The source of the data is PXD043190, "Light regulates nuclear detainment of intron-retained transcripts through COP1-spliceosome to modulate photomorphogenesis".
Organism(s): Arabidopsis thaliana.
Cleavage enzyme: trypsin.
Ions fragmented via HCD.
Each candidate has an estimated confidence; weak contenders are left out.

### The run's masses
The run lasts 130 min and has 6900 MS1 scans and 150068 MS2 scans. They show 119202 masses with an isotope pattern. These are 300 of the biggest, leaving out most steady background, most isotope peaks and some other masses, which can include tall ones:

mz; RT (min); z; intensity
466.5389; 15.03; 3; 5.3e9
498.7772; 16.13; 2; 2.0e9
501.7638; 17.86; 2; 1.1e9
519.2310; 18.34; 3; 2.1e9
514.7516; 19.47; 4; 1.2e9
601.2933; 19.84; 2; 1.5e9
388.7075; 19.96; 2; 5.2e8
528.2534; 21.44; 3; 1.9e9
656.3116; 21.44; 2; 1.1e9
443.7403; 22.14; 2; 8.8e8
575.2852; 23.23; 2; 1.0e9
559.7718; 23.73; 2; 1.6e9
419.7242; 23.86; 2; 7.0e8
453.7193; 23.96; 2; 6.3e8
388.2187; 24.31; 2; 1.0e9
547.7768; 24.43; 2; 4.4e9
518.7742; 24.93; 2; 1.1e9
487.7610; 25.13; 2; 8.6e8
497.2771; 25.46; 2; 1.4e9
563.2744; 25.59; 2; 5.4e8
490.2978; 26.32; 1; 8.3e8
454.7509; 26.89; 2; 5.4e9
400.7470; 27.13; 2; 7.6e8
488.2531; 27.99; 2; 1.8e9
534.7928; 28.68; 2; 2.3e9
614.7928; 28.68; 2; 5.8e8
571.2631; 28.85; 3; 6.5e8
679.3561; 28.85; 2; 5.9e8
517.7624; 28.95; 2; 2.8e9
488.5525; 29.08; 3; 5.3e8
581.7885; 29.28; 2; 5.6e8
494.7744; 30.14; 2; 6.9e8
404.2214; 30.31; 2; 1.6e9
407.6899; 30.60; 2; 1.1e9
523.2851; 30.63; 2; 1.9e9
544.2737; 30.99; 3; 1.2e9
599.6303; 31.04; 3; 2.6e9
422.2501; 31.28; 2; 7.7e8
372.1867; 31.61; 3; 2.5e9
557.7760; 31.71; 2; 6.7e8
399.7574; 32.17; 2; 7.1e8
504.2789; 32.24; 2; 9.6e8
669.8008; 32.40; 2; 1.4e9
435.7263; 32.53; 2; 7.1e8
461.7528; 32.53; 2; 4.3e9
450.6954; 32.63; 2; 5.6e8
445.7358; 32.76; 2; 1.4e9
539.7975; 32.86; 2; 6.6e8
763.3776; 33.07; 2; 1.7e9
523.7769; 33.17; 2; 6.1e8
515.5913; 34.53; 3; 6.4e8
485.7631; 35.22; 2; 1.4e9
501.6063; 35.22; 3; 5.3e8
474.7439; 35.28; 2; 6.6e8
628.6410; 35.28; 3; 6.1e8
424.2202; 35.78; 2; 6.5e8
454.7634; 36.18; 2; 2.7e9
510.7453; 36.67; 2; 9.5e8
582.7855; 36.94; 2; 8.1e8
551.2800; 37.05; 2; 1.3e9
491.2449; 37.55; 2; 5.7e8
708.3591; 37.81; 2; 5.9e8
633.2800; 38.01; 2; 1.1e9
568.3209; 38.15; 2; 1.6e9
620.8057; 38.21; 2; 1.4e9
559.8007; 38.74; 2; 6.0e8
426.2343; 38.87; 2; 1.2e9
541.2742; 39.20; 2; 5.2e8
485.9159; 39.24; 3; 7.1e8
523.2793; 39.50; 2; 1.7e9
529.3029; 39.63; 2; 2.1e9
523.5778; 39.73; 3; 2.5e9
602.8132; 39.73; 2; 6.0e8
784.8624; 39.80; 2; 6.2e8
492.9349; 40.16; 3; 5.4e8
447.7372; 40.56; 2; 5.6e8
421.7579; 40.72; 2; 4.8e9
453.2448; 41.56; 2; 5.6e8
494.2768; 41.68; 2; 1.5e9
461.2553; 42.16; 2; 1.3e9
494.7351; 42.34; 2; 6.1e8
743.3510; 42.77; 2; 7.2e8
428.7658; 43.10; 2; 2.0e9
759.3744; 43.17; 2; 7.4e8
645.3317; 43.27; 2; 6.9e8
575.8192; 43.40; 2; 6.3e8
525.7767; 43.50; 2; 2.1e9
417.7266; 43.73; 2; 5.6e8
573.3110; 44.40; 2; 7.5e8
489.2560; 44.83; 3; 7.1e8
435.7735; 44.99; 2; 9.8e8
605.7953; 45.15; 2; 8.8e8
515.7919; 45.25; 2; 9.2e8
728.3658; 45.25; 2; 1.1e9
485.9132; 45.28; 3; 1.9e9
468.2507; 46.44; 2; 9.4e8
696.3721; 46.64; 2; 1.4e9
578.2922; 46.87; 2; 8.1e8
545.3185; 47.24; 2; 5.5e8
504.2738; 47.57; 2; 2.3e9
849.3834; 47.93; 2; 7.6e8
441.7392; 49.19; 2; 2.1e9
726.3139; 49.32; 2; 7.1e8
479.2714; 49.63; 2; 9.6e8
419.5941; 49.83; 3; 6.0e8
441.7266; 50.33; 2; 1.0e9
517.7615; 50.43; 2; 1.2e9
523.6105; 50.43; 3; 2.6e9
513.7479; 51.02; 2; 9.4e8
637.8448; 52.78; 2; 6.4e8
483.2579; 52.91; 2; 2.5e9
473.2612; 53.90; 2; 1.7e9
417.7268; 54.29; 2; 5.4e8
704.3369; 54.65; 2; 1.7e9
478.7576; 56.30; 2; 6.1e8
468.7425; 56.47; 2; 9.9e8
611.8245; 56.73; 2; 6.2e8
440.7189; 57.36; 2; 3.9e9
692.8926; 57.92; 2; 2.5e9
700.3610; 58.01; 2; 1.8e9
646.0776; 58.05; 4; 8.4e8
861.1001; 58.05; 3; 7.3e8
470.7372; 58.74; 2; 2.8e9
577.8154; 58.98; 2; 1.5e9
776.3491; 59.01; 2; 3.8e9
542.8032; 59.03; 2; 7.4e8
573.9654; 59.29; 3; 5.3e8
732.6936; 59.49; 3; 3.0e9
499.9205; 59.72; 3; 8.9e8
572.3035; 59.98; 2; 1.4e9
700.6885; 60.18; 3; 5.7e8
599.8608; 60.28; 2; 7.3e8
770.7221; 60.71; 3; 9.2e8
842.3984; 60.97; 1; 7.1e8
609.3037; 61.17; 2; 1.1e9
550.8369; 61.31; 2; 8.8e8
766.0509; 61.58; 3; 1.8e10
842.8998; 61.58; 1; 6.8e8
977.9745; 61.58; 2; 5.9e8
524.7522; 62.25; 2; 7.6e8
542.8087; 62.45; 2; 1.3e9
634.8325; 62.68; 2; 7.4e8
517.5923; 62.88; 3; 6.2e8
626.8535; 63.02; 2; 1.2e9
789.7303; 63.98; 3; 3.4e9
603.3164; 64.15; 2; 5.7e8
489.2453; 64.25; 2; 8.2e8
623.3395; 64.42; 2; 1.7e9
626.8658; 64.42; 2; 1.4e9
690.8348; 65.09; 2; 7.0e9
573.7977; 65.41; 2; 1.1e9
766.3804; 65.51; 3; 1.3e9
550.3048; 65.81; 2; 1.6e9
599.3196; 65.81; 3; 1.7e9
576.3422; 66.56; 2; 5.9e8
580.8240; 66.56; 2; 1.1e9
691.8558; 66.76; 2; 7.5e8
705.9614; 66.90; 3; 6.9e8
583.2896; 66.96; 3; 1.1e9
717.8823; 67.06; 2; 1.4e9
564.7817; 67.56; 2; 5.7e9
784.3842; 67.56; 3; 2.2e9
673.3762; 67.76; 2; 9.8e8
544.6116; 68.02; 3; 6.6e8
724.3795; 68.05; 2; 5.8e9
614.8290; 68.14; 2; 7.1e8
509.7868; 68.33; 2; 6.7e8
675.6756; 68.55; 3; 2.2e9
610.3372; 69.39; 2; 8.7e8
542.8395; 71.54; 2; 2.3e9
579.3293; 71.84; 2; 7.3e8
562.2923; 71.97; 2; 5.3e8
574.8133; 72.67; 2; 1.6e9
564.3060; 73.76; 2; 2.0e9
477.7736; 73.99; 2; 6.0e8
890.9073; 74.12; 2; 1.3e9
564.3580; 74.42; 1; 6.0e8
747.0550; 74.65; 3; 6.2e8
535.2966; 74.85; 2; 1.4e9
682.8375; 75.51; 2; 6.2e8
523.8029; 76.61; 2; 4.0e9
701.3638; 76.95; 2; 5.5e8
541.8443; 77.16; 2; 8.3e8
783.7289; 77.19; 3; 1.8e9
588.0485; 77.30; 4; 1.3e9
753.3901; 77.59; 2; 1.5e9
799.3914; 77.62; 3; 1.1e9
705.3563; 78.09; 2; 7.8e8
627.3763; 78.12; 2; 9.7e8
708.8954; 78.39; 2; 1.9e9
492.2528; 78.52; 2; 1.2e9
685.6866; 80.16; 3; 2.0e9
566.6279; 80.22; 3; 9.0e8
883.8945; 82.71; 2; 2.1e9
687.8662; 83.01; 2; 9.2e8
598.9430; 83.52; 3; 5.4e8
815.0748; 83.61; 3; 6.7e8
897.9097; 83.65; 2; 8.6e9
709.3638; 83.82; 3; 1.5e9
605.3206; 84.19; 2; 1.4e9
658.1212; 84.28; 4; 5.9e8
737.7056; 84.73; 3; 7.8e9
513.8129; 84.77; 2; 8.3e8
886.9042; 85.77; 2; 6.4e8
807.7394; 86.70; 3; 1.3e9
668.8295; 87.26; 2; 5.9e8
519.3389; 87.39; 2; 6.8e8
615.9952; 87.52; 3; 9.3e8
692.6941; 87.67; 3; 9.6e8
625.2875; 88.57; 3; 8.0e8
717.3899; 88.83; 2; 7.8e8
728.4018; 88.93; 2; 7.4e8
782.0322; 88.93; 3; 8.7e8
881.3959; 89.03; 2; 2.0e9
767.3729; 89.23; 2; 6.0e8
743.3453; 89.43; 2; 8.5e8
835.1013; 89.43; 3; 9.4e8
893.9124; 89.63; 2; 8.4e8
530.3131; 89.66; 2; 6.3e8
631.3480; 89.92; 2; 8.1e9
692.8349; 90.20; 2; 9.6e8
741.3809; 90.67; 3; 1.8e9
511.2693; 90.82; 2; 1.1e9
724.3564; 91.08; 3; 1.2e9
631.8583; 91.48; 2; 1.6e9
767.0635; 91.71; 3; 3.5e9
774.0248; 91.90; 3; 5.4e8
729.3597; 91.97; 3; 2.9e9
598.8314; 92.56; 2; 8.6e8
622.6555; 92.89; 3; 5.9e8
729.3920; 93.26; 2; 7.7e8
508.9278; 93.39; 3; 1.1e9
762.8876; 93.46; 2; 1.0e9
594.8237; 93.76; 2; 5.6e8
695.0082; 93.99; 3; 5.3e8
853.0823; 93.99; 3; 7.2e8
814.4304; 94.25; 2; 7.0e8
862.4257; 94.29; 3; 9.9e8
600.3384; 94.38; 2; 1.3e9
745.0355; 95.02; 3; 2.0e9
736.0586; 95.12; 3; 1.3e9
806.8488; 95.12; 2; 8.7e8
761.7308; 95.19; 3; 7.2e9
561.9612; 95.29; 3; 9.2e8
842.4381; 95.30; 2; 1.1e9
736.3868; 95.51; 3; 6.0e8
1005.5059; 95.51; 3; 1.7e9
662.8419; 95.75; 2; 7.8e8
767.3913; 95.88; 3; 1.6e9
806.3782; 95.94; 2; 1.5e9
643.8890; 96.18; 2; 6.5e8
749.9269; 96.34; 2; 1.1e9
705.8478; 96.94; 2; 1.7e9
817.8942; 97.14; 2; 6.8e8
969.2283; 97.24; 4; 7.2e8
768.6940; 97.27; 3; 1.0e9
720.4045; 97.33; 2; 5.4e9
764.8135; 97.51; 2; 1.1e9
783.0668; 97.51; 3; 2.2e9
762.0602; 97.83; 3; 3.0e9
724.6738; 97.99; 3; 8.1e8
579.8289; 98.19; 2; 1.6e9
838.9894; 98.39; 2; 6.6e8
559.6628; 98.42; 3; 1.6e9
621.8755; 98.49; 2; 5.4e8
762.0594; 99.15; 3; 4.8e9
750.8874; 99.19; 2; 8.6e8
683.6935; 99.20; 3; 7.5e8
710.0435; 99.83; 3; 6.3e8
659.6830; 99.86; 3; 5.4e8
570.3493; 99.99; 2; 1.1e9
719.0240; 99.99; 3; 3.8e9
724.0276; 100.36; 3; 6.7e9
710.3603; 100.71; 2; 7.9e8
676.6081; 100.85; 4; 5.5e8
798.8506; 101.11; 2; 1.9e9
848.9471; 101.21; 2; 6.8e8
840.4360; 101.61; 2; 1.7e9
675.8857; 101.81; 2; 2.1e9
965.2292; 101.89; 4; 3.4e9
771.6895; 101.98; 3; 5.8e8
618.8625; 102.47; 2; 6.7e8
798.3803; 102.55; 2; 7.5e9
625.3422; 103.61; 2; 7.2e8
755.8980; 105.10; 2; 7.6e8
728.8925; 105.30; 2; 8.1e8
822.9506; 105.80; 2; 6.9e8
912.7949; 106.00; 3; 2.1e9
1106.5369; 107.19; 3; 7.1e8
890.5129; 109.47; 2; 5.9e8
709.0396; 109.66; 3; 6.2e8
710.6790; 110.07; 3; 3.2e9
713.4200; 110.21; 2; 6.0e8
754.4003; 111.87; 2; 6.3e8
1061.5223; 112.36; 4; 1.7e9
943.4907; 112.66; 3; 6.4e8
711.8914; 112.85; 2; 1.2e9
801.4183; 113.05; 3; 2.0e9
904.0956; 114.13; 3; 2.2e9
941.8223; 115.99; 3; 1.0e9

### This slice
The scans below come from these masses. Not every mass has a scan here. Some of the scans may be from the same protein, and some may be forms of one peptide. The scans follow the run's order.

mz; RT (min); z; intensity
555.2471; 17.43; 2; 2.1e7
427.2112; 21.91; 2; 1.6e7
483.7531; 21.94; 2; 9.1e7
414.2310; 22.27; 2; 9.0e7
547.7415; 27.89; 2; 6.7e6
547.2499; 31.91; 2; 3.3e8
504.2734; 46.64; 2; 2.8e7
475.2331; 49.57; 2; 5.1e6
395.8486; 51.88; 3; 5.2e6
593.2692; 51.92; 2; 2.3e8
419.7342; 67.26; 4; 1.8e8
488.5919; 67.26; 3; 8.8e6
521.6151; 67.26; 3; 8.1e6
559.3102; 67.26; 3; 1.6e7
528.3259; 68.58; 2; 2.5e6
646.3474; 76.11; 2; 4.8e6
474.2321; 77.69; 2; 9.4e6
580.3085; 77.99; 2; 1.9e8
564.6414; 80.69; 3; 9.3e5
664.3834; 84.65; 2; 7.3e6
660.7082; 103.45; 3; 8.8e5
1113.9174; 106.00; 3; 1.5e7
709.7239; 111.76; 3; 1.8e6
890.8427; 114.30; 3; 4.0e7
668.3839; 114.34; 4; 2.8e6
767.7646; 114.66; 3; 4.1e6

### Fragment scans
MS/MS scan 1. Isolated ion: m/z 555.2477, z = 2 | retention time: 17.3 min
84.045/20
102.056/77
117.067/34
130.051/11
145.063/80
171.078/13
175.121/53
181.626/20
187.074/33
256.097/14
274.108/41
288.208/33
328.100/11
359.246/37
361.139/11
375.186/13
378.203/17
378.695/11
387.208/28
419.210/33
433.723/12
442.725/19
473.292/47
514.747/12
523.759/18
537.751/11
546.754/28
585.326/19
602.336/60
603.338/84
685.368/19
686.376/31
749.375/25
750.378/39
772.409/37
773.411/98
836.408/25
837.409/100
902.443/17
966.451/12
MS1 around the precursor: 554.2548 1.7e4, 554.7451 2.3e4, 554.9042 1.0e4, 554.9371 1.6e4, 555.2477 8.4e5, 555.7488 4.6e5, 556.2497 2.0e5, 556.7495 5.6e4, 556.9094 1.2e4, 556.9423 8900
Matched peaks: 84.045 = imm(E-H2O), 102.056 = imm(E), 117.067 = a2, 145.063 = b2, 175.121 = y1, 256.097 = b3-H2O, 274.108 = b3, 288.208 = y2, 359.246 = y3, 361.139 = b4, 375.186 = y6^2, 473.292 = y4, 602.336 = y5, 749.375 = y6, 772.409 = y7-CH4SO, 836.408 = y7
Suggested sequence: SGESM(ox)ENALR, probability 99%
Protein: Uridine/cytidine kinase UKL1, chloroplastic (UKL1, Q9FKS0) (or a close relative)

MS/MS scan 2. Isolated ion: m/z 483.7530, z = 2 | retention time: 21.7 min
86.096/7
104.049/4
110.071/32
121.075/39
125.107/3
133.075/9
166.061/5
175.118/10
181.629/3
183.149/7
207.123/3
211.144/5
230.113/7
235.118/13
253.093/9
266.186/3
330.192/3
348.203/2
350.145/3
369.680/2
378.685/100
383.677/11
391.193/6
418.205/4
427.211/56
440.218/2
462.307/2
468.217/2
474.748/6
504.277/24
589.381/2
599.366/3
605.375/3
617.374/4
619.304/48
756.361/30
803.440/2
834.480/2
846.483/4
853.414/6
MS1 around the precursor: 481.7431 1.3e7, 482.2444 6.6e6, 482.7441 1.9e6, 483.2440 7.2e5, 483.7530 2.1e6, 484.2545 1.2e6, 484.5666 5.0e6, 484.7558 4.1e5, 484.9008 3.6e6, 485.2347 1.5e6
Matched peaks: 86.096 = imm(L/I), 110.071 = imm(H), 175.118 = y1, 183.149 = a2, 207.123 = PH-CO internal, 211.144 = b2, 235.118 = PH internal, 253.093 = HD internal, 330.192 = b3-H2O, 348.203 = b3, 350.145 = PHD internal, 369.680 = y6-H2O^2, 378.685 = y6^2, 391.193 = y3, 418.205 = y7-H2O^2, 427.211 = y7^2, 474.748 = precursor-H2O^2, 504.277 = y4, 619.304 = y5, 756.361 = y6, 853.414 = y7
Suggested sequence: LPHDISER, probability 99%
Protein: Uridine/cytidine kinase UKL1, chloroplastic (UKL1, Q9FKS0)

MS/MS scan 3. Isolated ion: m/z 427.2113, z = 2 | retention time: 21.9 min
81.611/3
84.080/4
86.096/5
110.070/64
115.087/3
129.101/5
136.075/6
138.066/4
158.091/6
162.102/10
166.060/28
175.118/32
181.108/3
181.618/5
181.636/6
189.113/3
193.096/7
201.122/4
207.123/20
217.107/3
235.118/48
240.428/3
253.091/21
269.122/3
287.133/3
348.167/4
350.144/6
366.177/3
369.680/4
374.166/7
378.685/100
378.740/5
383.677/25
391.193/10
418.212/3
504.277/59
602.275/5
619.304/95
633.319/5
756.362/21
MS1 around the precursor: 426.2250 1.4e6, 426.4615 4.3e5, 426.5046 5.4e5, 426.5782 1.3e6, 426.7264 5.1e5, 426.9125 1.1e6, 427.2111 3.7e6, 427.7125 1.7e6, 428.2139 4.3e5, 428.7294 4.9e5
Relative to scan 2, this peptide measures about 113.08 Da lighter. The two peak together, so the shorter may have broken off the longer in the ion source. Shared peaks include that scan's y1, y3, y4, y5, y6 and y6^2. Shifted by that mass: scan 2's b3 to 235.118 (b2 here).
Matched peaks: 86.096 = imm(L/I), 110.070 = imm(H), 158.091 = y1-NH3, 175.118 = y1, 201.122 = IS internal, 207.123 = a2, 217.107 = b2-H2O, 235.118 = b2, 253.091 = HD internal, 287.133 = y2-NH3, 350.144 = b3, 366.177 = HDI internal, 369.680 = y6-H2O^2, 374.166 = y3-NH3, 378.685 = y6^2, 391.193 = y3, 504.277 = y4, 602.275 = y5-NH3, 619.304 = y5, 756.362 = y6
Suggested sequence: PHDISER, probability 99%
Protein: Uridine/cytidine kinase UKL1, chloroplastic (UKL1, Q9FKS0)

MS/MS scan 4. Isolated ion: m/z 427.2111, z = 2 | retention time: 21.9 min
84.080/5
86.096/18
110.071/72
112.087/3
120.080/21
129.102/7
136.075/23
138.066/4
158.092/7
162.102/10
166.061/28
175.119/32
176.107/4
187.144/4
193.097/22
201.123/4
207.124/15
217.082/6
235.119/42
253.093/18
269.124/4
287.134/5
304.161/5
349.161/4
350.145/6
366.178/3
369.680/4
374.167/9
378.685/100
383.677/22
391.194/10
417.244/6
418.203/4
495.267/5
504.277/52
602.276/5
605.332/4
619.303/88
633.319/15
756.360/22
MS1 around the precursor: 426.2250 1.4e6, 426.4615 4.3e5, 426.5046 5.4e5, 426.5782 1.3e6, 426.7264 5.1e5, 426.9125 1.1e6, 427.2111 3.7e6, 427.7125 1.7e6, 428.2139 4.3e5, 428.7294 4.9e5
Same precursor as scan 3 and at about the same time. The peaks in common include that scan's b2, b3, y1, y3, y4, y5, y6 and y6^2.
Matched peaks: 86.096 = imm(L/I), 110.071 = imm(H), 112.087 = imm(R-NH3), 158.092 = y1-NH3, 175.119 = y1, 201.123 = IS internal, 207.124 = a2, 217.082 = SE internal, 235.119 = b2, 253.093 = HD internal, 287.134 = y2-NH3, 304.161 = y2, 350.145 = b3, 366.178 = HDI internal, 369.680 = y6-H2O^2, 374.167 = y3-NH3, 378.685 = y6^2, 391.194 = y3, 418.203 = precursor-H2O^2, 504.277 = y4, 602.276 = y5-NH3, 619.303 = y5, 756.360 = y6
Suggested sequence: PHDISER, probability 99%
Protein: Uridine/cytidine kinase UKL1, chloroplastic (UKL1, Q9FKS0)

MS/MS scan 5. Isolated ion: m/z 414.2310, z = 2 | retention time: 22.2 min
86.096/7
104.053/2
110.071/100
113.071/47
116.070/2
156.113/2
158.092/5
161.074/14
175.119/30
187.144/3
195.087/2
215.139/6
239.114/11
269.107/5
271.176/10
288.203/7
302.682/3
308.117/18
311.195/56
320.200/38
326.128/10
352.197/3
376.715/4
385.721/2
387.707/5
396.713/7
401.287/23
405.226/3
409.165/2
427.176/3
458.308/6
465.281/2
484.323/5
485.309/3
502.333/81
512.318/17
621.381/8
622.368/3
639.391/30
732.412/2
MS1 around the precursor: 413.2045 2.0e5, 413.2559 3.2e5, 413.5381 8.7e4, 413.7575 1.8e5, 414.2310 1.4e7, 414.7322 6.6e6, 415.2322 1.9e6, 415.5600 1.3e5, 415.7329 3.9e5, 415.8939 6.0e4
Matched peaks: 86.096 = imm(L/I), 104.053 = imm(M), 110.071 = imm(H), 158.092 = y1-NH3, 161.074 = a2, 175.119 = y1, 187.144 = TL-CO internal, 215.139 = TL internal, 239.114 = HT internal, 269.107 = MH internal, 271.176 = y2-NH3, 288.203 = y2, 308.117 = b3-H2O, 311.195 = y5-H2O^2, 320.200 = y5^2, 326.128 = b3, 352.197 = HTL internal, 376.715 = y6-H2O^2, 385.721 = y6^2, 401.287 = y3, 405.226 = precursor-H2O^2, 409.165 = b4-H2O, 427.176 = b4, 465.281 = HTLI internal, 484.323 = y4-H2O, 485.309 = y4-NH3, 502.333 = y4, 621.381 = y5-H2O, 622.368 = y5-NH3, 639.391 = y5
Suggested sequence: GMHTLIR, probability 99%
Protein: Uridine/cytidine kinase UKL1, chloroplastic (UKL1, Q9FKS0) (or a close relative)

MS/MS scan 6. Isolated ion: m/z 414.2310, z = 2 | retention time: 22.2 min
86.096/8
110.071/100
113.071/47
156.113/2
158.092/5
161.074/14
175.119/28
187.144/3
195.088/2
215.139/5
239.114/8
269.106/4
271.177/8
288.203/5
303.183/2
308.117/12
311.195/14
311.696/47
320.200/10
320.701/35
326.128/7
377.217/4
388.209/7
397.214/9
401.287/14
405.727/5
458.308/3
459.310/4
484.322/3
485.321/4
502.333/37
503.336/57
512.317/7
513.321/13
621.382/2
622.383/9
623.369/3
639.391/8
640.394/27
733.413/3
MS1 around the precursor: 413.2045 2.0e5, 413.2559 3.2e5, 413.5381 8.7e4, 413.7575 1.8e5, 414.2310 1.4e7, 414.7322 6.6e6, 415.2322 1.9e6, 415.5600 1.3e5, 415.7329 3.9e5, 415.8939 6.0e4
Same precursor as scan 5 and at about the same time. Shared peaks include scan 5's b3, y1, y2, y3, y4, y5 and y5^2.
Matched peaks: 86.096 = imm(L/I), 110.071 = imm(H), 158.092 = y1-NH3, 161.074 = a2, 175.119 = y1, 187.144 = TL-CO internal, 215.139 = TL internal, 239.114 = HT internal, 269.106 = MH internal, 271.177 = y2-NH3, 288.203 = y2, 308.117 = b3-H2O, 311.195 = y5-H2O^2, 320.200 = y5^2, 326.128 = b3, 401.287 = y3, 484.322 = y4-H2O, 502.333 = y4, 621.382 = y5-H2O, 639.391 = y5
Suggested sequence: GMHTLIR, probability 98%
Protein: Uridine/cytidine kinase UKL1, chloroplastic (UKL1, Q9FKS0) (or a close relative)

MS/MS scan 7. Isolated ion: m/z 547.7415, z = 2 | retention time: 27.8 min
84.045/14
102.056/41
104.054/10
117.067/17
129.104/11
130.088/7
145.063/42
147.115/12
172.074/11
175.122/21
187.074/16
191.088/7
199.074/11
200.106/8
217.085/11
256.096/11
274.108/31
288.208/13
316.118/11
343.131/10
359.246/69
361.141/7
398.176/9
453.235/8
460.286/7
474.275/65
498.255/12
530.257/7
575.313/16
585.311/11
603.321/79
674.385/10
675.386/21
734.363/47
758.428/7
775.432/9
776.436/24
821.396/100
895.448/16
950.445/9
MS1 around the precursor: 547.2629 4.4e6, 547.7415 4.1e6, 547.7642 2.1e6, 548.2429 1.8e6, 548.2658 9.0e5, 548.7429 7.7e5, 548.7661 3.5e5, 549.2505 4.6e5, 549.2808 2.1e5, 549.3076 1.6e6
Against scan 1, this peptide measures about 15.01 Da lighter. Shared peaks include that scan's b2, b3, b4, y1, y2 and y3. Shifted by that mass: that scan's y6 to 734.363, y7 to 821.396.
Matched peaks: 84.045 = imm(E-H2O), 102.056 = imm(E), 104.054 = imm(M), 117.067 = a2, 145.063 = b2, 175.122 = y1, 187.074 = GE internal, 199.074 = ES-H2O internal, 217.085 = ES internal, 256.096 = b3-H2O, 274.108 = b3, 288.208 = y2, 316.118 = EN(deam)A internal, 343.131 = b4-H2O, 359.246 = y3, 361.141 = b4, 474.275 = y4, 585.311 = y5-H2O, 603.321 = y5, 734.363 = y6, 821.396 = y7, 950.445 = y8
Suggested sequence: SGESMEN(deam)ALR, probability 99%
Protein: Uridine/cytidine kinase UKL1, chloroplastic (UKL1, Q9FKS0) (or a close relative)

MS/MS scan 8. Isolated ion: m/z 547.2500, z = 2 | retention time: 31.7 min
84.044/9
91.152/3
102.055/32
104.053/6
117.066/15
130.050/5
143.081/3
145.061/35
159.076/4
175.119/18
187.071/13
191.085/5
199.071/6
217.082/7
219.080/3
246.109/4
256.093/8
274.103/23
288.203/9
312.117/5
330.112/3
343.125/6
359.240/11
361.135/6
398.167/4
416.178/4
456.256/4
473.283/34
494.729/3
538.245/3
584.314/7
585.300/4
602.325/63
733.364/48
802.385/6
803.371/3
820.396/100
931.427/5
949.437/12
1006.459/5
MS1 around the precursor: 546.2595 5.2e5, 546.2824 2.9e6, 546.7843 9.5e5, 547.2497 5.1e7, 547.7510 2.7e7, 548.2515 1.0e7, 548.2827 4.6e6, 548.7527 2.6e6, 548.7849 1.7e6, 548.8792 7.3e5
Relative to scan 7, the neutral mass is about 0.98 Da lighter. Shared peaks include that scan's b2, b3, b4, y1, y2 and y3. Moved by the same mass: that scan's y4 to 473.283, y5 to 602.325, y6 to 733.364, y7 to 820.396.
Matched peaks: 84.044 = imm(E-H2O), 102.055 = imm(E), 104.053 = imm(M), 117.066 = a2, 145.061 = b2, 159.076 = GE-CO internal, 175.119 = y1, 187.071 = GE internal, 191.085 = SM-CO internal, 199.071 = ES-H2O internal, 217.082 = ES internal, 219.080 = SM internal, 246.109 = a3, 256.093 = b3-H2O, 274.103 = b3, 288.203 = y2, 343.125 = b4-H2O, 359.240 = y3, 361.135 = b4, 456.256 = y4-NH3, 473.283 = y4, 494.729 = y9-H2O^2, 538.245 = precursor-H2O^2, 584.314 = y5-H2O, 585.300 = y5-NH3, 602.325 = y5, 733.364 = y6, 802.385 = y7-H2O, 803.371 = y7-NH3, 820.396 = y7, 931.427 = y8-H2O, 949.437 = y8, 1006.459 = y9
Suggested sequence: SGESMENALR, probability 99%
Protein: Uridine/cytidine kinase UKL1, chloroplastic (UKL1, Q9FKS0) (or a close relative)

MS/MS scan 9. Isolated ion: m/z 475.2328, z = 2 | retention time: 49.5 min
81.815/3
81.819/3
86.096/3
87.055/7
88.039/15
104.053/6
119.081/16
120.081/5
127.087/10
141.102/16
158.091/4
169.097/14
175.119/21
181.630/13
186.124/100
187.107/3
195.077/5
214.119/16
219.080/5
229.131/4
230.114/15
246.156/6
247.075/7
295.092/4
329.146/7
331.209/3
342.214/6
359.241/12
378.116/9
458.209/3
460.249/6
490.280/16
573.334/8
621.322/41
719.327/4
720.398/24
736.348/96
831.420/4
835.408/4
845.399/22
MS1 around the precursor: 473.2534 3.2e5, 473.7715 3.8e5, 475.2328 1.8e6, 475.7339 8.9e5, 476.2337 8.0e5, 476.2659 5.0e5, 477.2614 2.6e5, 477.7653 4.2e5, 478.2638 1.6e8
Matched peaks: 86.096 = imm(L/I), 87.055 = a1, 88.039 = imm(D), 104.053 = imm(M), 158.091 = y1-NH3, 175.119 = y1, 186.124 = a2, 214.119 = b2, 219.080 = DM-CO internal, 229.131 = y2-NH3, 246.156 = y2, 247.075 = DM internal, 329.146 = b3, 342.214 = y3-NH3, 359.241 = y3, 378.116 = DMM internal, 490.280 = y4, 621.322 = y5, 719.327 = y6-NH3, 736.348 = y6, 835.408 = y7
Suggested sequence: NVDMMLAR, probability 99%
Protein: Phragmoplastin DRP1E (DRP1E, Q9FNX5)

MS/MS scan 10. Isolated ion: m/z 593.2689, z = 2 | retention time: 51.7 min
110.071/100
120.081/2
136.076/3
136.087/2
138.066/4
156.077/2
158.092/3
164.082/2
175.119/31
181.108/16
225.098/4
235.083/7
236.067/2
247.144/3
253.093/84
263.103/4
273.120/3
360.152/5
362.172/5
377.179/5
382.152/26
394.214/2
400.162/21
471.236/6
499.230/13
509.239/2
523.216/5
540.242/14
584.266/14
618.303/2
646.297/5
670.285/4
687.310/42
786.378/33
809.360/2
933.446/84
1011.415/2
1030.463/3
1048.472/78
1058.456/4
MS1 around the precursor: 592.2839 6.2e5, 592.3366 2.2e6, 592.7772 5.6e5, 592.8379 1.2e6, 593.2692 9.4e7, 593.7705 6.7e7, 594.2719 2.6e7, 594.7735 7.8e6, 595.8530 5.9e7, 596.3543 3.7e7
Matched peaks: 110.071 = imm(H), 120.081 = imm(F), 136.076 = imm(Y), 158.092 = y1-NH3, 175.119 = y1, 225.098 = a2, 235.083 = b2-H2O, 247.144 = FV internal, 253.093 = b2, 263.103 = DF internal, 273.120 = y2-NH3, 360.152 = y3-NH3, 362.172 = DFV internal, 377.179 = y3, 382.152 = b3-H2O, 394.214 = FVF internal, 400.162 = b3, 471.236 = a4, 499.230 = b4, 509.239 = DFVF internal, 523.216 = y4-NH3, 540.242 = y4, 584.266 = precursor-H2O^2, 618.303 = a5, 646.297 = b5, 670.285 = y5-NH3, 687.310 = y5, 786.378 = y6, 809.360 = b6, 933.446 = y7, 1011.415 = b8, 1030.463 = y8-H2O, 1048.472 = y8
Suggested sequence: HDFVFYSDR, probability 99%
Protein: Uridine/cytidine kinase UKL1, chloroplastic (UKL1, Q9FKS0) (or a close relative)

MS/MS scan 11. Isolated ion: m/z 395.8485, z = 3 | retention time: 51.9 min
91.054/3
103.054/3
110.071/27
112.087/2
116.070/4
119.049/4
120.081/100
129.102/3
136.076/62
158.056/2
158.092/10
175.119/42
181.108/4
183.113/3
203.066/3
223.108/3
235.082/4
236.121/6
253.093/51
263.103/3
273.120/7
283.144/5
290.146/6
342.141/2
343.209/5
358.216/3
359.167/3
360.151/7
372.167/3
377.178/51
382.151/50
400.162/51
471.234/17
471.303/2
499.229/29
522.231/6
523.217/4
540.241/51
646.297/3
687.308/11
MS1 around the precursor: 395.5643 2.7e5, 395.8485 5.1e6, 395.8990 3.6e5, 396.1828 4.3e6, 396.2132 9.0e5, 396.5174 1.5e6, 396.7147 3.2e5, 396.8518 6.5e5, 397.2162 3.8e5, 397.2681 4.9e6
The same neutral mass as scan 10, in a different charge state and at about the same time. The peaks in common include scan 10's b2, b3, b4, b5, y1, y3, y4 and y5.
Matched peaks: 110.071 = imm(H), 112.087 = imm(R-NH3), 120.081 = imm(F), 136.076 = imm(Y), 158.092 = y1-NH3, 175.119 = y1, 203.066 = SD internal, 235.082 = b2-H2O, 253.093 = b2, 263.103 = DF internal, 273.120 = y2-NH3, 290.146 = y2, 359.167 = y3-H2O, 360.151 = y3-NH3, 372.167 = a3, 377.178 = y3, 382.151 = b3-H2O, 400.162 = b3, 471.234 = a4, 499.229 = b4, 522.231 = y4-H2O, 523.217 = y4-NH3, 540.241 = y4, 646.297 = b5, 687.308 = y5
Suggested sequence: HDFVFYSDR, probability 99%
Protein: Uridine/cytidine kinase UKL1, chloroplastic (UKL1, Q9FKS0) (or a close relative)

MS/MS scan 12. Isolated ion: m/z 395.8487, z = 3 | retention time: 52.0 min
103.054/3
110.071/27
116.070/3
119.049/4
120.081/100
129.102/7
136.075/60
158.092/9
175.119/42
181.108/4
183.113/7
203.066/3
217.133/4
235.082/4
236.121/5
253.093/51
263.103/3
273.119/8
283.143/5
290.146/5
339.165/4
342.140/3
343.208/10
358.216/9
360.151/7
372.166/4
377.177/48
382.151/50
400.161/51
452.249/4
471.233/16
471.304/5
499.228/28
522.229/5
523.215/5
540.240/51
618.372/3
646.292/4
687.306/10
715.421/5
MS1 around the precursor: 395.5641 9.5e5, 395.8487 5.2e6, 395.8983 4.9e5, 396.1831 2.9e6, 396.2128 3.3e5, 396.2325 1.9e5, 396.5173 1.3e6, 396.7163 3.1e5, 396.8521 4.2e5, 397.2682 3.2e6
The same precursor as scan 11 and at about the same time. Recurring here: scan 11's b3, b4, b5, y1, y2, y3, y4 and y5.
Matched peaks: 110.071 = imm(H), 120.081 = imm(F), 136.075 = imm(Y), 158.092 = y1-NH3, 175.119 = y1, 203.066 = SD internal, 235.082 = b2-H2O, 253.093 = b2, 263.103 = DF internal, 273.119 = y2-NH3, 290.146 = y2, 360.151 = y3-NH3, 372.166 = a3, 377.177 = y3, 382.151 = b3-H2O, 400.161 = b3, 471.233 = a4, 499.228 = b4, 522.229 = y4-H2O, 523.215 = y4-NH3, 540.240 = y4, 646.292 = b5, 687.306 = y5
Suggested sequence: HDFVFYSDR, probability 99%
Protein: Uridine/cytidine kinase UKL1, chloroplastic (UKL1, Q9FKS0) (or a close relative)

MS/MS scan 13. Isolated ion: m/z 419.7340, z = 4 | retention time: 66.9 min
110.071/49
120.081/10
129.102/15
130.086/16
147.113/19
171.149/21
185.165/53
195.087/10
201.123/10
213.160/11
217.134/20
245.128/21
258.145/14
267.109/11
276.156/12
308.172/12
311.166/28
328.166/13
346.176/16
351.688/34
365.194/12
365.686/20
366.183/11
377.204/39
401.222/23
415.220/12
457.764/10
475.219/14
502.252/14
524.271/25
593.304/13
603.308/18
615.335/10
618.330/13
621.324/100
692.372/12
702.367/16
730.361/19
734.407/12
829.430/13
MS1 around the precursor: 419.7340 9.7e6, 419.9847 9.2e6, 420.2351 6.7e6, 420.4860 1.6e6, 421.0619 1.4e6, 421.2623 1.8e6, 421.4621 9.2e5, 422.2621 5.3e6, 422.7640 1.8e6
Matched peaks: 110.071 = imm(H), 120.081 = imm(F), 129.102 = y1-H2O, 130.086 = y1-NH3, 147.113 = y1, 185.165 = a2, 195.087 = HG internal, 213.160 = b2, 217.134 = PF-CO internal, 245.128 = PF internal, 258.145 = y2-H2O, 267.109 = EH internal, 276.156 = y2, 308.172 = HGL internal, 311.166 = y5^2, 328.166 = PFT-H2O internal, 346.176 = PFT internal, 365.194 = HGLG internal, 377.204 = y3, 475.219 = PFTE internal, 524.271 = y4, 603.308 = y5-H2O, 618.330 = y11^2, 621.324 = y5, 734.407 = y6
Suggested sequence: LVVEHGLGHLPFTEK, probability 99%
Protein: Uridine/cytidine kinase UKL1, chloroplastic (UKL1, Q9FKS0) (or a close relative)

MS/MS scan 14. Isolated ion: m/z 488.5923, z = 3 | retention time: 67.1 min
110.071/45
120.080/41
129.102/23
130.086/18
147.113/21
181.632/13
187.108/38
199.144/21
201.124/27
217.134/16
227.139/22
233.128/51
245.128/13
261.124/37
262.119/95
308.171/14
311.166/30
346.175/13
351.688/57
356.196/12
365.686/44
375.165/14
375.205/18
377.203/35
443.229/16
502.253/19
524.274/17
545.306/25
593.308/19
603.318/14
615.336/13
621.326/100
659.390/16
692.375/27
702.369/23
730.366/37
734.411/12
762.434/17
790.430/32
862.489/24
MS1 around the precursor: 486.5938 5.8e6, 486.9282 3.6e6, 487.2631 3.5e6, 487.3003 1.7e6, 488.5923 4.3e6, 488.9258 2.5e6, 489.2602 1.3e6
Relative to scan 13, this peptide measures about 212.15 Da lighter. The two peak together, so the shorter may have broken off the longer in the ion source. The peaks in common include that scan's y1, y3, y4, y5, y5^2 and y6.
Matched peaks: 110.071 = imm(H), 120.080 = imm(F), 129.102 = y1-H2O, 130.086 = y1-NH3, 147.113 = y1, 201.124 = a2, 217.134 = PF-CO internal, 245.128 = PF internal, 308.171 = HGL internal, 311.166 = y5^2, 346.175 = PFT internal, 365.686 = b7^2, 377.203 = y3, 524.274 = y4, 593.308 = b6, 603.318 = y5-H2O, 621.326 = y5, 702.369 = a7, 730.366 = b7, 734.411 = y6
Suggested sequence: VEHGLGHLPFTEK, probability 99%
Protein: Uridine/cytidine kinase UKL1, chloroplastic (UKL1, Q9FKS0) (or a close relative)

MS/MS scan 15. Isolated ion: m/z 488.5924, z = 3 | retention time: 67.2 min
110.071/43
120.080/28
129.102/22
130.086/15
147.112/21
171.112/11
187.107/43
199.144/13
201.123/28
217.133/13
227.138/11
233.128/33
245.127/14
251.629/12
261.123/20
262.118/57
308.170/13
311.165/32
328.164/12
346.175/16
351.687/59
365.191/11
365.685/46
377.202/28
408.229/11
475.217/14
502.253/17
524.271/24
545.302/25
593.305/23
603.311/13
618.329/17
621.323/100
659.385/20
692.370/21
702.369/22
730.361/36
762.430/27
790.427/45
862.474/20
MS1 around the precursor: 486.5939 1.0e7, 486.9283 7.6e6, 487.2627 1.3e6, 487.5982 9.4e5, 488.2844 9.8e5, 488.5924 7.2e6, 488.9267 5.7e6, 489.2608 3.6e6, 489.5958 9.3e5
Same precursor as scan 14 and at about the same time. The peaks in common include that scan's b6, b7, b7^2, y1, y3, y4, y5 and y5^2.
Matched peaks: 110.071 = imm(H), 120.080 = imm(F), 129.102 = y1-H2O, 130.086 = y1-NH3, 147.112 = y1, 171.112 = GL internal, 201.123 = a2, 217.133 = PF-CO internal, 245.127 = PF internal, 308.170 = HGL internal, 311.165 = y5^2, 328.164 = PFT-H2O internal, 346.175 = PFT internal, 365.191 = HGLG internal, 365.685 = b7^2, 377.202 = y3, 475.217 = PFTE internal, 524.271 = y4, 593.305 = b6, 603.311 = y5-H2O, 618.329 = y11^2, 621.323 = y5, 702.369 = a7, 730.361 = b7
Suggested sequence: VEHGLGHLPFTEK, probability 99%
Protein: Uridine/cytidine kinase UKL1, chloroplastic (UKL1, Q9FKS0) (or a close relative)

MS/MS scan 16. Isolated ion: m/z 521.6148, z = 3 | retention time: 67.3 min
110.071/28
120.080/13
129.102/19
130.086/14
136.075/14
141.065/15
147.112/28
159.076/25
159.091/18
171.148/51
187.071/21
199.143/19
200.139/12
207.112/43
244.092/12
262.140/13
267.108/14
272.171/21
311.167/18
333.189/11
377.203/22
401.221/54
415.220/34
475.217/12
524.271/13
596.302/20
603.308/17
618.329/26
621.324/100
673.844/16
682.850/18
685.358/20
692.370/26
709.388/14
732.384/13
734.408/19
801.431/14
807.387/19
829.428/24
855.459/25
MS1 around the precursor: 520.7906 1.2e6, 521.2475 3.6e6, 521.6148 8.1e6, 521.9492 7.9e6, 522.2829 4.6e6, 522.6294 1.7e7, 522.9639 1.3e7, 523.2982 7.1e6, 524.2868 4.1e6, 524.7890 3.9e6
Compared with scan 15, the neutral mass is about 99.07 Da heavier. The two peak together, so the shorter may have broken off the longer in the ion source. Shared peaks include that scan's y1, y3, y4, y5, y5^2 and y11^2. Moved by the same mass, divided by the ion's charge: that scan's b6 to 692.370 (b7 here), b7 to 829.428 (b8 here), b7^2 to 415.220 (b8^2 here).
Matched peaks: 110.071 = imm(H), 120.080 = imm(F), 129.102 = y1-H2O, 130.086 = y1-NH3, 147.112 = y1, 171.148 = a2, 199.143 = b2, 267.108 = EH internal, 311.167 = y5^2, 377.203 = y3, 415.220 = b8^2, 475.217 = PFTE internal, 524.271 = y4, 603.308 = y5-H2O, 618.329 = y11^2, 621.324 = y5, 673.844 = y12-H2O^2, 682.850 = y12^2, 692.370 = b7, 732.384 = y13^2, 734.408 = y6, 801.431 = a8, 829.428 = b8
Suggested sequence: VVEHGLGHLPFTEK, probability 99%
Protein: Uridine/cytidine kinase UKL1, chloroplastic (UKL1, Q9FKS0) (or a close relative)

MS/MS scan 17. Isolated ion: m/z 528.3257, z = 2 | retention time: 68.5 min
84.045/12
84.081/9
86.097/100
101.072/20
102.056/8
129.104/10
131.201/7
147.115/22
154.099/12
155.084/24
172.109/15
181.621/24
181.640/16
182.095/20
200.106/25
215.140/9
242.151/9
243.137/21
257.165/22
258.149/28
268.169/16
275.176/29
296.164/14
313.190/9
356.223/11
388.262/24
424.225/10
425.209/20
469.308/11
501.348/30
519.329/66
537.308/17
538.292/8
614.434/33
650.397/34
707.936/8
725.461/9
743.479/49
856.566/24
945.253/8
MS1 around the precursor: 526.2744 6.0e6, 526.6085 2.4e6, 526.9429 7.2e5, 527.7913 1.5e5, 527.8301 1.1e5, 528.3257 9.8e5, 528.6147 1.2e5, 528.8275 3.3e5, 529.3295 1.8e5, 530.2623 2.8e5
Matched peaks: 84.045 = imm(E-H2O), 84.081 = imm(K-NH3), 86.097 = imm(L/I), 101.072 = a1, 102.056 = imm(E), 129.104 = y1-H2O, 147.115 = y1, 172.109 = a2, 182.095 = b2-H2O, 200.106 = b2, 215.140 = IE-CO internal, 243.137 = IE internal, 257.165 = y2-H2O, 258.149 = y2-NH3, 275.176 = y2, 296.164 = b3-NH3, 313.190 = b3, 356.223 = IEL internal, 388.262 = y3, 424.225 = b4-H2O, 425.209 = b4-NH3, 469.308 = IELL internal, 501.348 = y4, 519.329 = precursor-H2O^2, 537.308 = b5-H2O, 538.292 = b5-NH3, 614.434 = y5, 650.397 = b6-H2O, 725.461 = y6-H2O, 743.479 = y6, 856.566 = y7
Suggested sequence: QAIELLIQK, probability 99%
Protein: Uridine/cytidine kinase UKL1, chloroplastic (UKL1, Q9FKS0) (or a close relative)

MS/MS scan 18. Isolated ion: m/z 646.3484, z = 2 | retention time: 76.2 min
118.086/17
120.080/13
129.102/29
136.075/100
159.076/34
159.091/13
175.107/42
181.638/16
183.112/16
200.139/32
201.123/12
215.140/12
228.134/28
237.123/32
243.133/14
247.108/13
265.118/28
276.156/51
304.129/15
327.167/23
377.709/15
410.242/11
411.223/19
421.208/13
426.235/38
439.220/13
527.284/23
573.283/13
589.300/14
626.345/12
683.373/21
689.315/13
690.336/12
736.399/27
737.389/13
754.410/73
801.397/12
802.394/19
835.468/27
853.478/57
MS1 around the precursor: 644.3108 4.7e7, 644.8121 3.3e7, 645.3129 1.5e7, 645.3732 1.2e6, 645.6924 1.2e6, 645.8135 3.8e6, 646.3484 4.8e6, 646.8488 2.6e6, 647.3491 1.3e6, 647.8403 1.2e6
Matched peaks: 118.086 = y1, 136.075 = imm(Y), 159.076 = TG internal, 175.107 = y2, 183.112 = VT-H2O internal, 200.139 = a2, 201.123 = VT internal, 228.134 = b2, 237.123 = YT-CO internal, 247.108 = YT-H2O internal, 265.118 = YT internal, 276.156 = y3, 327.167 = PTGA internal, 410.242 = b4-H2O, 411.223 = b4-NH3, 421.208 = y4-H2O, 426.235 = PTGAV internal, 439.220 = y4, 589.300 = PTGAVY internal, 626.345 = b6, 683.373 = b7, 736.399 = b8-H2O, 737.389 = b8-NH3, 754.410 = b8, 835.468 = b9-H2O, 853.478 = b9
Suggested sequence: QVVTPTGAVYTGV, probability 99%
Protein: Uridine/cytidine kinase UKL1, chloroplastic (UKL1, Q9FKS0)

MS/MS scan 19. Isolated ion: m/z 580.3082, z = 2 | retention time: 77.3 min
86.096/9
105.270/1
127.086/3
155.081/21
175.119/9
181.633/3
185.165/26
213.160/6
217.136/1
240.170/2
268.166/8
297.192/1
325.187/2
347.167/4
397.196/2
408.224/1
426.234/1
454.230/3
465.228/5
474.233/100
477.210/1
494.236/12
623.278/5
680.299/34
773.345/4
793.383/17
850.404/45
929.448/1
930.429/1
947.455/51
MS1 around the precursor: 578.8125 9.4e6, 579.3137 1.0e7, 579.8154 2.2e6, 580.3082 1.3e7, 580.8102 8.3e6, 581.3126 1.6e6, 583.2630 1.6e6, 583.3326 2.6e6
Matched peaks: 86.096 = imm(L/I), 127.086 = PG-CO internal, 155.081 = PG internal, 175.119 = y1, 185.165 = a2, 213.160 = b2, 268.166 = IPG internal, 325.187 = PGLG internal, 347.167 = y3, 397.196 = y7^2, 454.230 = PGLGE internal, 465.228 = y9-H2O^2, 474.233 = y9^2, 477.210 = y4-NH3, 494.236 = y4, 623.278 = y5, 680.299 = y6, 793.383 = y7, 850.404 = y8, 929.448 = y9-H2O, 930.429 = y9-NH3, 947.455 = y9
Suggested sequence: VIPGLGEFGDR, probability 99%
Protein: Uridine/cytidine kinase UKL1, chloroplastic (UKL1, Q9FKS0) (or a close relative)

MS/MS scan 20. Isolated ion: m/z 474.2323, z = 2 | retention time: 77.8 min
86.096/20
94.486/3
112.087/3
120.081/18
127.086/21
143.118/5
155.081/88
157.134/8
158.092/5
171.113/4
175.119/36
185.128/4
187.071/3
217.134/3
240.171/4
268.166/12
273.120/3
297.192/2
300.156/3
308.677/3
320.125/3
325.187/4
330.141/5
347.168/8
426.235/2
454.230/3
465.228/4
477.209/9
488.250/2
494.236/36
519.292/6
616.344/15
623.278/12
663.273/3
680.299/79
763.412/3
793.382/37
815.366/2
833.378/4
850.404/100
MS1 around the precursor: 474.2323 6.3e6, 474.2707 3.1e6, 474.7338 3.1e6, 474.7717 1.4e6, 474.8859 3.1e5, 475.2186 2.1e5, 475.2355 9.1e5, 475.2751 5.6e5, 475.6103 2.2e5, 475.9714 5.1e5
Against scan 19, this peptide measures about 212.15 Da lighter. Recurring here: that scan's y1, y3, y4, y5, y6, y7 and y8.
Matched peaks: 86.096 = imm(L/I), 112.087 = imm(R-NH3), 120.081 = imm(F), 127.086 = a2, 143.118 = GL-CO internal, 155.081 = b2, 158.092 = y1-NH3, 171.113 = GL internal, 175.119 = y1, 187.071 = GE internal, 240.171 = a3, 268.166 = b3, 273.120 = y2-NH3, 297.192 = a4, 300.156 = LGE internal, 320.125 = FGD internal, 325.187 = b4, 330.141 = y3-NH3, 347.168 = y3, 426.235 = a5, 454.230 = b5, 465.228 = precursor-H2O^2, 477.209 = y4-NH3, 494.236 = y4, 623.278 = y5, 663.273 = y6-NH3, 680.299 = y6, 793.382 = y7, 833.378 = y8-NH3, 850.404 = y8
Suggested sequence: PGLGEFGDR, probability 99%
Protein: Uridine/cytidine kinase UKL1, chloroplastic (UKL1, Q9FKS0) (or a close relative)

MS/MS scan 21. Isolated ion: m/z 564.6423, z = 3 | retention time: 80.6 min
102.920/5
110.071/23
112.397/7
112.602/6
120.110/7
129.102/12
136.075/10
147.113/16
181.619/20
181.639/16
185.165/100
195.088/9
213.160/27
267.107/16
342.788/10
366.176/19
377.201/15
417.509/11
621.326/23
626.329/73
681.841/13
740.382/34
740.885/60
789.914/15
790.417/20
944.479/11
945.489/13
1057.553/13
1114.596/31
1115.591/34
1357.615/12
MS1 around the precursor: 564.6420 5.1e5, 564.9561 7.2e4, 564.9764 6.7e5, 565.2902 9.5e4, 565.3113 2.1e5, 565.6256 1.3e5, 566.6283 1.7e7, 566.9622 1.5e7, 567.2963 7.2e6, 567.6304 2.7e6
Relative to scan 13, this peptide measures about 16.00 Da heavier. Recurring here: that scan's b2, y1, y3 and y5. Moved by the same mass, divided by the ion's charge: that scan's y11^2 to 626.329.
Matched peaks: 110.071 = imm(H), 129.102 = y1-H2O, 147.113 = y1, 185.165 = a2, 195.088 = HG internal, 213.160 = b2, 267.107 = EH internal, 366.176 = VEH internal, 377.201 = y3, 621.326 = y5, 626.329 = y11^2, 681.841 = y12-H2O^2, 740.382 = y13^2, 740.885 = y13^2 iso1, 789.914 = y14^2, 790.417 = y14^2 iso1, 944.479 = y8, 1057.553 = y9, 1114.596 = y10, 1115.591 = y10 iso1
Suggested sequence: LVVEHGLGH(ox)LPFTEK, probability 70%
Protein: Uridine/cytidine kinase UKL1, chloroplastic (UKL1, Q9FKS0) (or a close relative), if the peptide is right

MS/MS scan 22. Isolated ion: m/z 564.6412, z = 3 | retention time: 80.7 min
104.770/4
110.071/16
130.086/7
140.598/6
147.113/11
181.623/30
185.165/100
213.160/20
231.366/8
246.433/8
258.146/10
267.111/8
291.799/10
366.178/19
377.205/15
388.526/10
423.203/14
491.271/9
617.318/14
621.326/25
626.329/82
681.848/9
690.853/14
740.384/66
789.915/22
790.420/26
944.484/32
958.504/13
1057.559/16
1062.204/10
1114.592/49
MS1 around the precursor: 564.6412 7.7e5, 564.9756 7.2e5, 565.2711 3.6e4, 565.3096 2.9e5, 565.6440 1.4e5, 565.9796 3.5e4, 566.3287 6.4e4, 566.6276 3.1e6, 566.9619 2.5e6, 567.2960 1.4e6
Relative to scan 13, the neutral mass is about 15.99 Da heavier. Shared peaks include that scan's b2, y1, y3 and y5. Moved by the same mass, divided by the ion's charge: that scan's y11^2 to 626.329.
Matched peaks: 110.071 = imm(H), 130.086 = y1-NH3, 147.113 = y1, 185.165 = a2, 213.160 = b2, 258.146 = y2-H2O, 267.111 = EH internal, 366.178 = VEH internal, 377.205 = y3, 617.318 = y11-H2O^2, 621.326 = y5, 626.329 = y11^2, 681.848 = y12-H2O^2, 690.853 = y12^2, 740.384 = y13^2, 789.915 = y14^2, 790.420 = y14^2 iso1, 944.484 = y8, 958.504 = b9, 1057.559 = y9, 1114.592 = y10
Suggested sequence: LVVEHGLGH(ox)LPFTEK, probability 70%
Protein: Uridine/cytidine kinase UKL1, chloroplastic (UKL1, Q9FKS0) (or a close relative), if the peptide is right

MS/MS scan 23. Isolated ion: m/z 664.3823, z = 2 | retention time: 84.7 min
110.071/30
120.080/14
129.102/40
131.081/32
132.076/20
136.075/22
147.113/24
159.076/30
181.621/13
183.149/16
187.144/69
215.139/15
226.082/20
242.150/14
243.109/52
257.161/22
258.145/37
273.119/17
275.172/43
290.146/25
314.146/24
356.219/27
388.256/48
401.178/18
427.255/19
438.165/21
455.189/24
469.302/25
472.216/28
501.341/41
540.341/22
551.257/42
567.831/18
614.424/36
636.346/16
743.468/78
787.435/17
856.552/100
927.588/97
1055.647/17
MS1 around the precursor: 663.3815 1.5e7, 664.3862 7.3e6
Compared with scan 17, the neutral mass is about 272.11 Da heavier. Shared peaks include scan 17's y1, y2, y3, y4, y5, y6 and y7. Moved by the same mass: that scan's b2 to 472.216 (b5 here).
Matched peaks: 129.102 = y1-H2O, 131.081 = a2, 147.113 = y1, 159.076 = b2, 242.150 = IQ internal, 243.109 = NQ internal, 257.161 = y2-H2O, 258.145 = y2-NH3, 273.119 = b3, 275.172 = y2, 314.146 = ANQ internal, 356.219 = IEL internal, 388.256 = y3, 401.178 = b4, 427.255 = AIEL internal, 455.189 = b5-NH3, 469.302 = IELL internal, 472.216 = b5, 501.341 = y4, 614.424 = y5, 743.468 = y6, 856.552 = y7, 927.588 = y8, 1055.647 = y9
Suggested sequence: SANQAIELLIQK, probability 99%
Protein: Uridine/cytidine kinase UKL1, chloroplastic (UKL1, Q9FKS0) (or a close relative)

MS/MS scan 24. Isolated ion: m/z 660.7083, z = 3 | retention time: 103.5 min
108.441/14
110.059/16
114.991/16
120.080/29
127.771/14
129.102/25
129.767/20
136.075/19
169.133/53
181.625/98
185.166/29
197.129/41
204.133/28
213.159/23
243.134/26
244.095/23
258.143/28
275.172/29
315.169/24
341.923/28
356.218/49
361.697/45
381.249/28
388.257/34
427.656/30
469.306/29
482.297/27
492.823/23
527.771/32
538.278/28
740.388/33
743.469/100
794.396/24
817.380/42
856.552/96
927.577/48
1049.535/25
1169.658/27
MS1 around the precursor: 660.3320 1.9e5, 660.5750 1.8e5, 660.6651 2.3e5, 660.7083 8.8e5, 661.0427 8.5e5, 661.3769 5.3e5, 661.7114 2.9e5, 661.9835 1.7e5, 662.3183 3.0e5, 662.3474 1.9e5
Relative to scan 23, the neutral mass is about 652.35 Da heavier. Recurring here: scan 23's y2, y3, y6, y7 and y8.
Matched peaks: 129.102 = y1-H2O, 169.133 = a2, 185.166 = VL-CO internal, 197.129 = b2, 213.159 = VL internal, 243.134 = IE internal, 258.143 = y2-NH3, 275.172 = y2, 356.218 = IEL internal, 381.249 = b4, 388.257 = y3, 469.306 = IELL internal, 482.297 = b5, 740.388 = b8, 743.469 = y6, 794.396 = b9-NH3, 856.552 = y7, 927.577 = y8
Suggested sequence: PVLATGNSANQAIELLIQK, probability 99%
Protein: Uridine/cytidine kinase UKL1, chloroplastic (UKL1, Q9FKS0)

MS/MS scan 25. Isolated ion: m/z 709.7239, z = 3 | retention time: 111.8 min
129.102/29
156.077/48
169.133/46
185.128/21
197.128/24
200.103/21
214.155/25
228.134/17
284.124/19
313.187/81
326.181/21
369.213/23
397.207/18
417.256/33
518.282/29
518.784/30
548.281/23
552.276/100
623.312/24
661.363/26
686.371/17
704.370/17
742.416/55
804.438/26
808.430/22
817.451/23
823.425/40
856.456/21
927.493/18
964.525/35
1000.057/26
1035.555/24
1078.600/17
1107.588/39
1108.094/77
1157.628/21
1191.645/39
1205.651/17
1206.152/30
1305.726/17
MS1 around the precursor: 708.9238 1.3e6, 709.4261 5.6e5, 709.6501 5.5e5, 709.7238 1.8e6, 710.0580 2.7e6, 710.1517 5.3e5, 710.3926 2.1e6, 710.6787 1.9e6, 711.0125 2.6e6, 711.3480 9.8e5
Matched peaks: 129.102 = a2, 156.077 = y1, 284.124 = PEG internal, 326.181 = y3, 369.213 = ISAP internal, 397.207 = VPEA internal, 548.281 = PEAHI internal, 552.276 = y5, 623.312 = y6, 661.363 = PEAHII internal, 704.370 = b7, 817.451 = b8, 823.425 = y8, 964.525 = b9, 1035.555 = y19^2, 1191.645 = b11
Suggested sequence: GVPEAHIIFLNLISAPEGIH, probability 99%
Protein: Uridine/cytidine kinase UKL1, chloroplastic (UKL1, Q9FKS0) (or a close relative)

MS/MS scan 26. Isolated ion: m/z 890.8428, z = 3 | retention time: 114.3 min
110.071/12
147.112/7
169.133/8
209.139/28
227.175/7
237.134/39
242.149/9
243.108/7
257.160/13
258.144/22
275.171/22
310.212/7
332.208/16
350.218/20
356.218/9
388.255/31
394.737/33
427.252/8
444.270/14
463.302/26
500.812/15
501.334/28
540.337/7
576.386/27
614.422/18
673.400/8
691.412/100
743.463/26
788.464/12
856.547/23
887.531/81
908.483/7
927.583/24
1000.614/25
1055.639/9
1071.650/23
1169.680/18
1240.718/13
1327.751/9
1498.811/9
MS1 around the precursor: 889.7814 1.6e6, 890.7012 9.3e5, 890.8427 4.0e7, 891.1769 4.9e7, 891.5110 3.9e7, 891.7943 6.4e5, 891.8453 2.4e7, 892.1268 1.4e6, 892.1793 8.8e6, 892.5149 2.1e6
Compared with scan 24, the neutral mass is about 690.40 Da heavier. Recurring here: that scan's y2, y3, y6, y7 and y8. Moved by the same mass: that scan's b2 to 887.531 (b8 here), b4 to 1071.650 (b10 here).
Matched peaks: 110.071 = imm(H), 147.112 = y1, 209.139 = a2, 227.175 = LL internal, 237.134 = b2, 242.149 = IQ internal, 243.108 = NQ internal, 257.160 = y2-H2O, 258.144 = y2-NH3, 275.171 = y2, 310.212 = PVL internal, 332.208 = b3-H2O, 350.218 = b3, 356.218 = IEL internal, 388.255 = y3, 394.737 = b7^2, 427.252 = AIEL internal, 444.270 = b8^2, 463.302 = b4, 500.812 = b9^2, 501.334 = y4, 576.386 = b5, 614.422 = y5, 673.400 = b6-H2O, 691.412 = b6, 743.463 = y6, 788.464 = b7, 856.547 = y7, 887.531 = b8, 927.583 = y8, 1000.614 = b9, 1055.639 = y9, 1071.650 = b10, 1169.680 = y10, 1240.718 = y11, 1327.751 = y12, 1498.811 = y14
Suggested sequence: HVLLLDPVLATGNSANQAIELLIQK, probability 99%
Protein: Uridine/cytidine kinase UKL1, chloroplastic (UKL1, Q9FKS0)

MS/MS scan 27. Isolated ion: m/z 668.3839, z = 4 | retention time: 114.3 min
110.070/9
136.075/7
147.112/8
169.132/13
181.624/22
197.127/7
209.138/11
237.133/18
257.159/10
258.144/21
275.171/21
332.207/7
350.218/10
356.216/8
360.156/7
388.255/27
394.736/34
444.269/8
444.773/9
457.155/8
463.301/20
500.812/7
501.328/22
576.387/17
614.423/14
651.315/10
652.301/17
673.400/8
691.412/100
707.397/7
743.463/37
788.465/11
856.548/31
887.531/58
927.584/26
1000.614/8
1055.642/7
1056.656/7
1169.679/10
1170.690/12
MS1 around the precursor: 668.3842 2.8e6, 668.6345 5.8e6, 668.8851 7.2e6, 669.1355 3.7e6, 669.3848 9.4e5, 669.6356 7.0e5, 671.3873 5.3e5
Same neutral mass as scan 26, at another charge and at about the same time. Recurring here: that scan's y2, y3, y5, y6, y7, y8, y9 and y10.
Matched peaks: 110.070 = imm(H), 147.112 = y1, 169.132 = PV-CO internal, 197.127 = PV internal, 209.138 = a2, 237.133 = b2, 257.159 = y2-H2O, 258.144 = y2-NH3, 275.171 = y2, 332.207 = b3-H2O, 350.218 = b3, 356.216 = IEL internal, 388.255 = y3, 394.736 = b7^2, 444.269 = b8^2, 463.301 = b4, 500.812 = b9^2, 576.387 = b5, 614.423 = y5, 673.400 = b6-H2O, 691.412 = b6, 743.463 = y6, 788.465 = b7, 856.548 = y7, 887.531 = b8, 927.584 = y8, 1000.614 = b9, 1055.642 = y9, 1169.679 = y10, 1170.690 = y10 iso1
Suggested sequence: HVLLLDPVLATGNSANQAIELLIQK, probability 99%
Protein: Uridine/cytidine kinase UKL1, chloroplastic (UKL1, Q9FKS0)

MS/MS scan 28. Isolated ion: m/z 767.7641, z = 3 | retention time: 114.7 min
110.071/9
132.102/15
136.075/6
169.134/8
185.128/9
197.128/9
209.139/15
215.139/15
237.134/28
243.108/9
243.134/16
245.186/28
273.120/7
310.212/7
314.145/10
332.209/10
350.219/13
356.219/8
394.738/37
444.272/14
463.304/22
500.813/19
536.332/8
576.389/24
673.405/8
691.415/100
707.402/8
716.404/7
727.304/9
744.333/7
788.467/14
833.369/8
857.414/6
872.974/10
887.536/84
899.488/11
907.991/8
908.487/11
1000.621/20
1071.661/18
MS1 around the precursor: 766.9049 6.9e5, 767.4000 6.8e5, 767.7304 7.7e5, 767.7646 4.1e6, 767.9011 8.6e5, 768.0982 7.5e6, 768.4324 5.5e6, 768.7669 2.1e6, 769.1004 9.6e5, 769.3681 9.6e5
Against scan 27, this peptide measures about 369.24 Da lighter. The peaks in common include scan 27's b5, b6, b7, b7^2, b8, b8^2, b9 and b9^2. Moved by the same mass: scan 27's y5 to 245.186 (y2 here).
Matched peaks: 110.071 = imm(H), 132.102 = y1, 169.134 = PV-CO internal, 185.128 = LA internal, 197.128 = PV internal, 209.139 = a2, 215.139 = IE-CO internal, 237.134 = b2, 243.108 = NQ internal, 243.134 = IE internal, 245.186 = y2, 273.120 = TGN internal, 310.212 = PVL internal, 314.145 = ANQ internal, 332.209 = b3-H2O, 350.219 = b3, 356.219 = y3-H2O, 394.738 = b7^2, 444.272 = b8^2, 463.304 = b4, 500.813 = b9^2, 536.332 = b10^2, 576.389 = b5, 673.405 = b6-H2O, 691.415 = b6, 788.467 = b7, 887.536 = b8, 899.488 = b18-NH3^2, 907.991 = b18^2, 908.487 = b18^2 iso1, 1000.621 = b9, 1071.661 = b10
Suggested sequence: HVLLLDPVLATGNSANQAIELL, probability 99%
Protein: Uridine/cytidine kinase UKL1, chloroplastic (UKL1, Q9FKS0)

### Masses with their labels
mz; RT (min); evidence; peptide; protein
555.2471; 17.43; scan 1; SGESM(ox)ENALR; UKL1 (or a close relative)
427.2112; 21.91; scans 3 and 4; PHDISER; UKL1
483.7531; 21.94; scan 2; LPHDISER; UKL1
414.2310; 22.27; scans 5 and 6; GMHTLIR; UKL1 (or a close relative)
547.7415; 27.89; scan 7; SGESMEN(deam)ALR; UKL1 (or a close relative)
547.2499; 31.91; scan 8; SGESMENALR; UKL1 (or a close relative)
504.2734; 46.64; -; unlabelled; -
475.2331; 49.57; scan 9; NVDMMLAR; DRP1E
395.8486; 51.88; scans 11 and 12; HDFVFYSDR; UKL1 (or a close relative)
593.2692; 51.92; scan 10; HDFVFYSDR; UKL1 (or a close relative)
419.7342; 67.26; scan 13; LVVEHGLGHLPFTEK; UKL1 (or a close relative)
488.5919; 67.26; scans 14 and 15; VEHGLGHLPFTEK; UKL1 (or a close relative)
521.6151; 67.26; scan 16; VVEHGLGHLPFTEK; UKL1 (or a close relative)
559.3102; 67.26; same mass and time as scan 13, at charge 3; LVVEHGLGHLPFTEK; UKL1 (or a close relative)
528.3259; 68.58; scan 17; QAIELLIQK; UKL1 (or a close relative)
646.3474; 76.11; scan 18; QVVTPTGAVYTGV; UKL1
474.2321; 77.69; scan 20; PGLGEFGDR; UKL1 (or a close relative)
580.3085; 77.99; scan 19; VIPGLGEFGDR; UKL1 (or a close relative)
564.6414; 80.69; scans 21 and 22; LVVEHGLGH(ox)LPFTEK (uncertain); UKL1 (or a close relative), if the peptide is right
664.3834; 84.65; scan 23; SANQAIELLIQK; UKL1 (or a close relative)
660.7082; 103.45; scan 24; PVLATGNSANQAIELLIQK; UKL1
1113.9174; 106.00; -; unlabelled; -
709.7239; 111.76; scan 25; GVPEAHIIFLNLISAPEGIH; UKL1 (or a close relative)
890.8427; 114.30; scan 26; HVLLLDPVLATGNSANQAIELLIQK; UKL1
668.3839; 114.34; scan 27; HVLLLDPVLATGNSANQAIELLIQK; UKL1
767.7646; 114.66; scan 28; HVLLLDPVLATGNSANQAIELL; UKL1

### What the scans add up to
- Scans 1, 2, 3, 4, 5, 6, 7, 8, 10, 11, 12, 13, 14, 15, 16, 17, 18, 19, 20, 23, 24, 25, 26, 27 and 28: 17 peptides of Uridine/cytidine kinase UKL1, chloroplastic (UKL1, Q9FKS0). These scans cover residues 286-292, 299-307, 311-338, 352-361, 389-441 and 467-477 of its 486 residues. 11 of the peptides could also come from a close relative. Scans 21 and 22 may belong here too.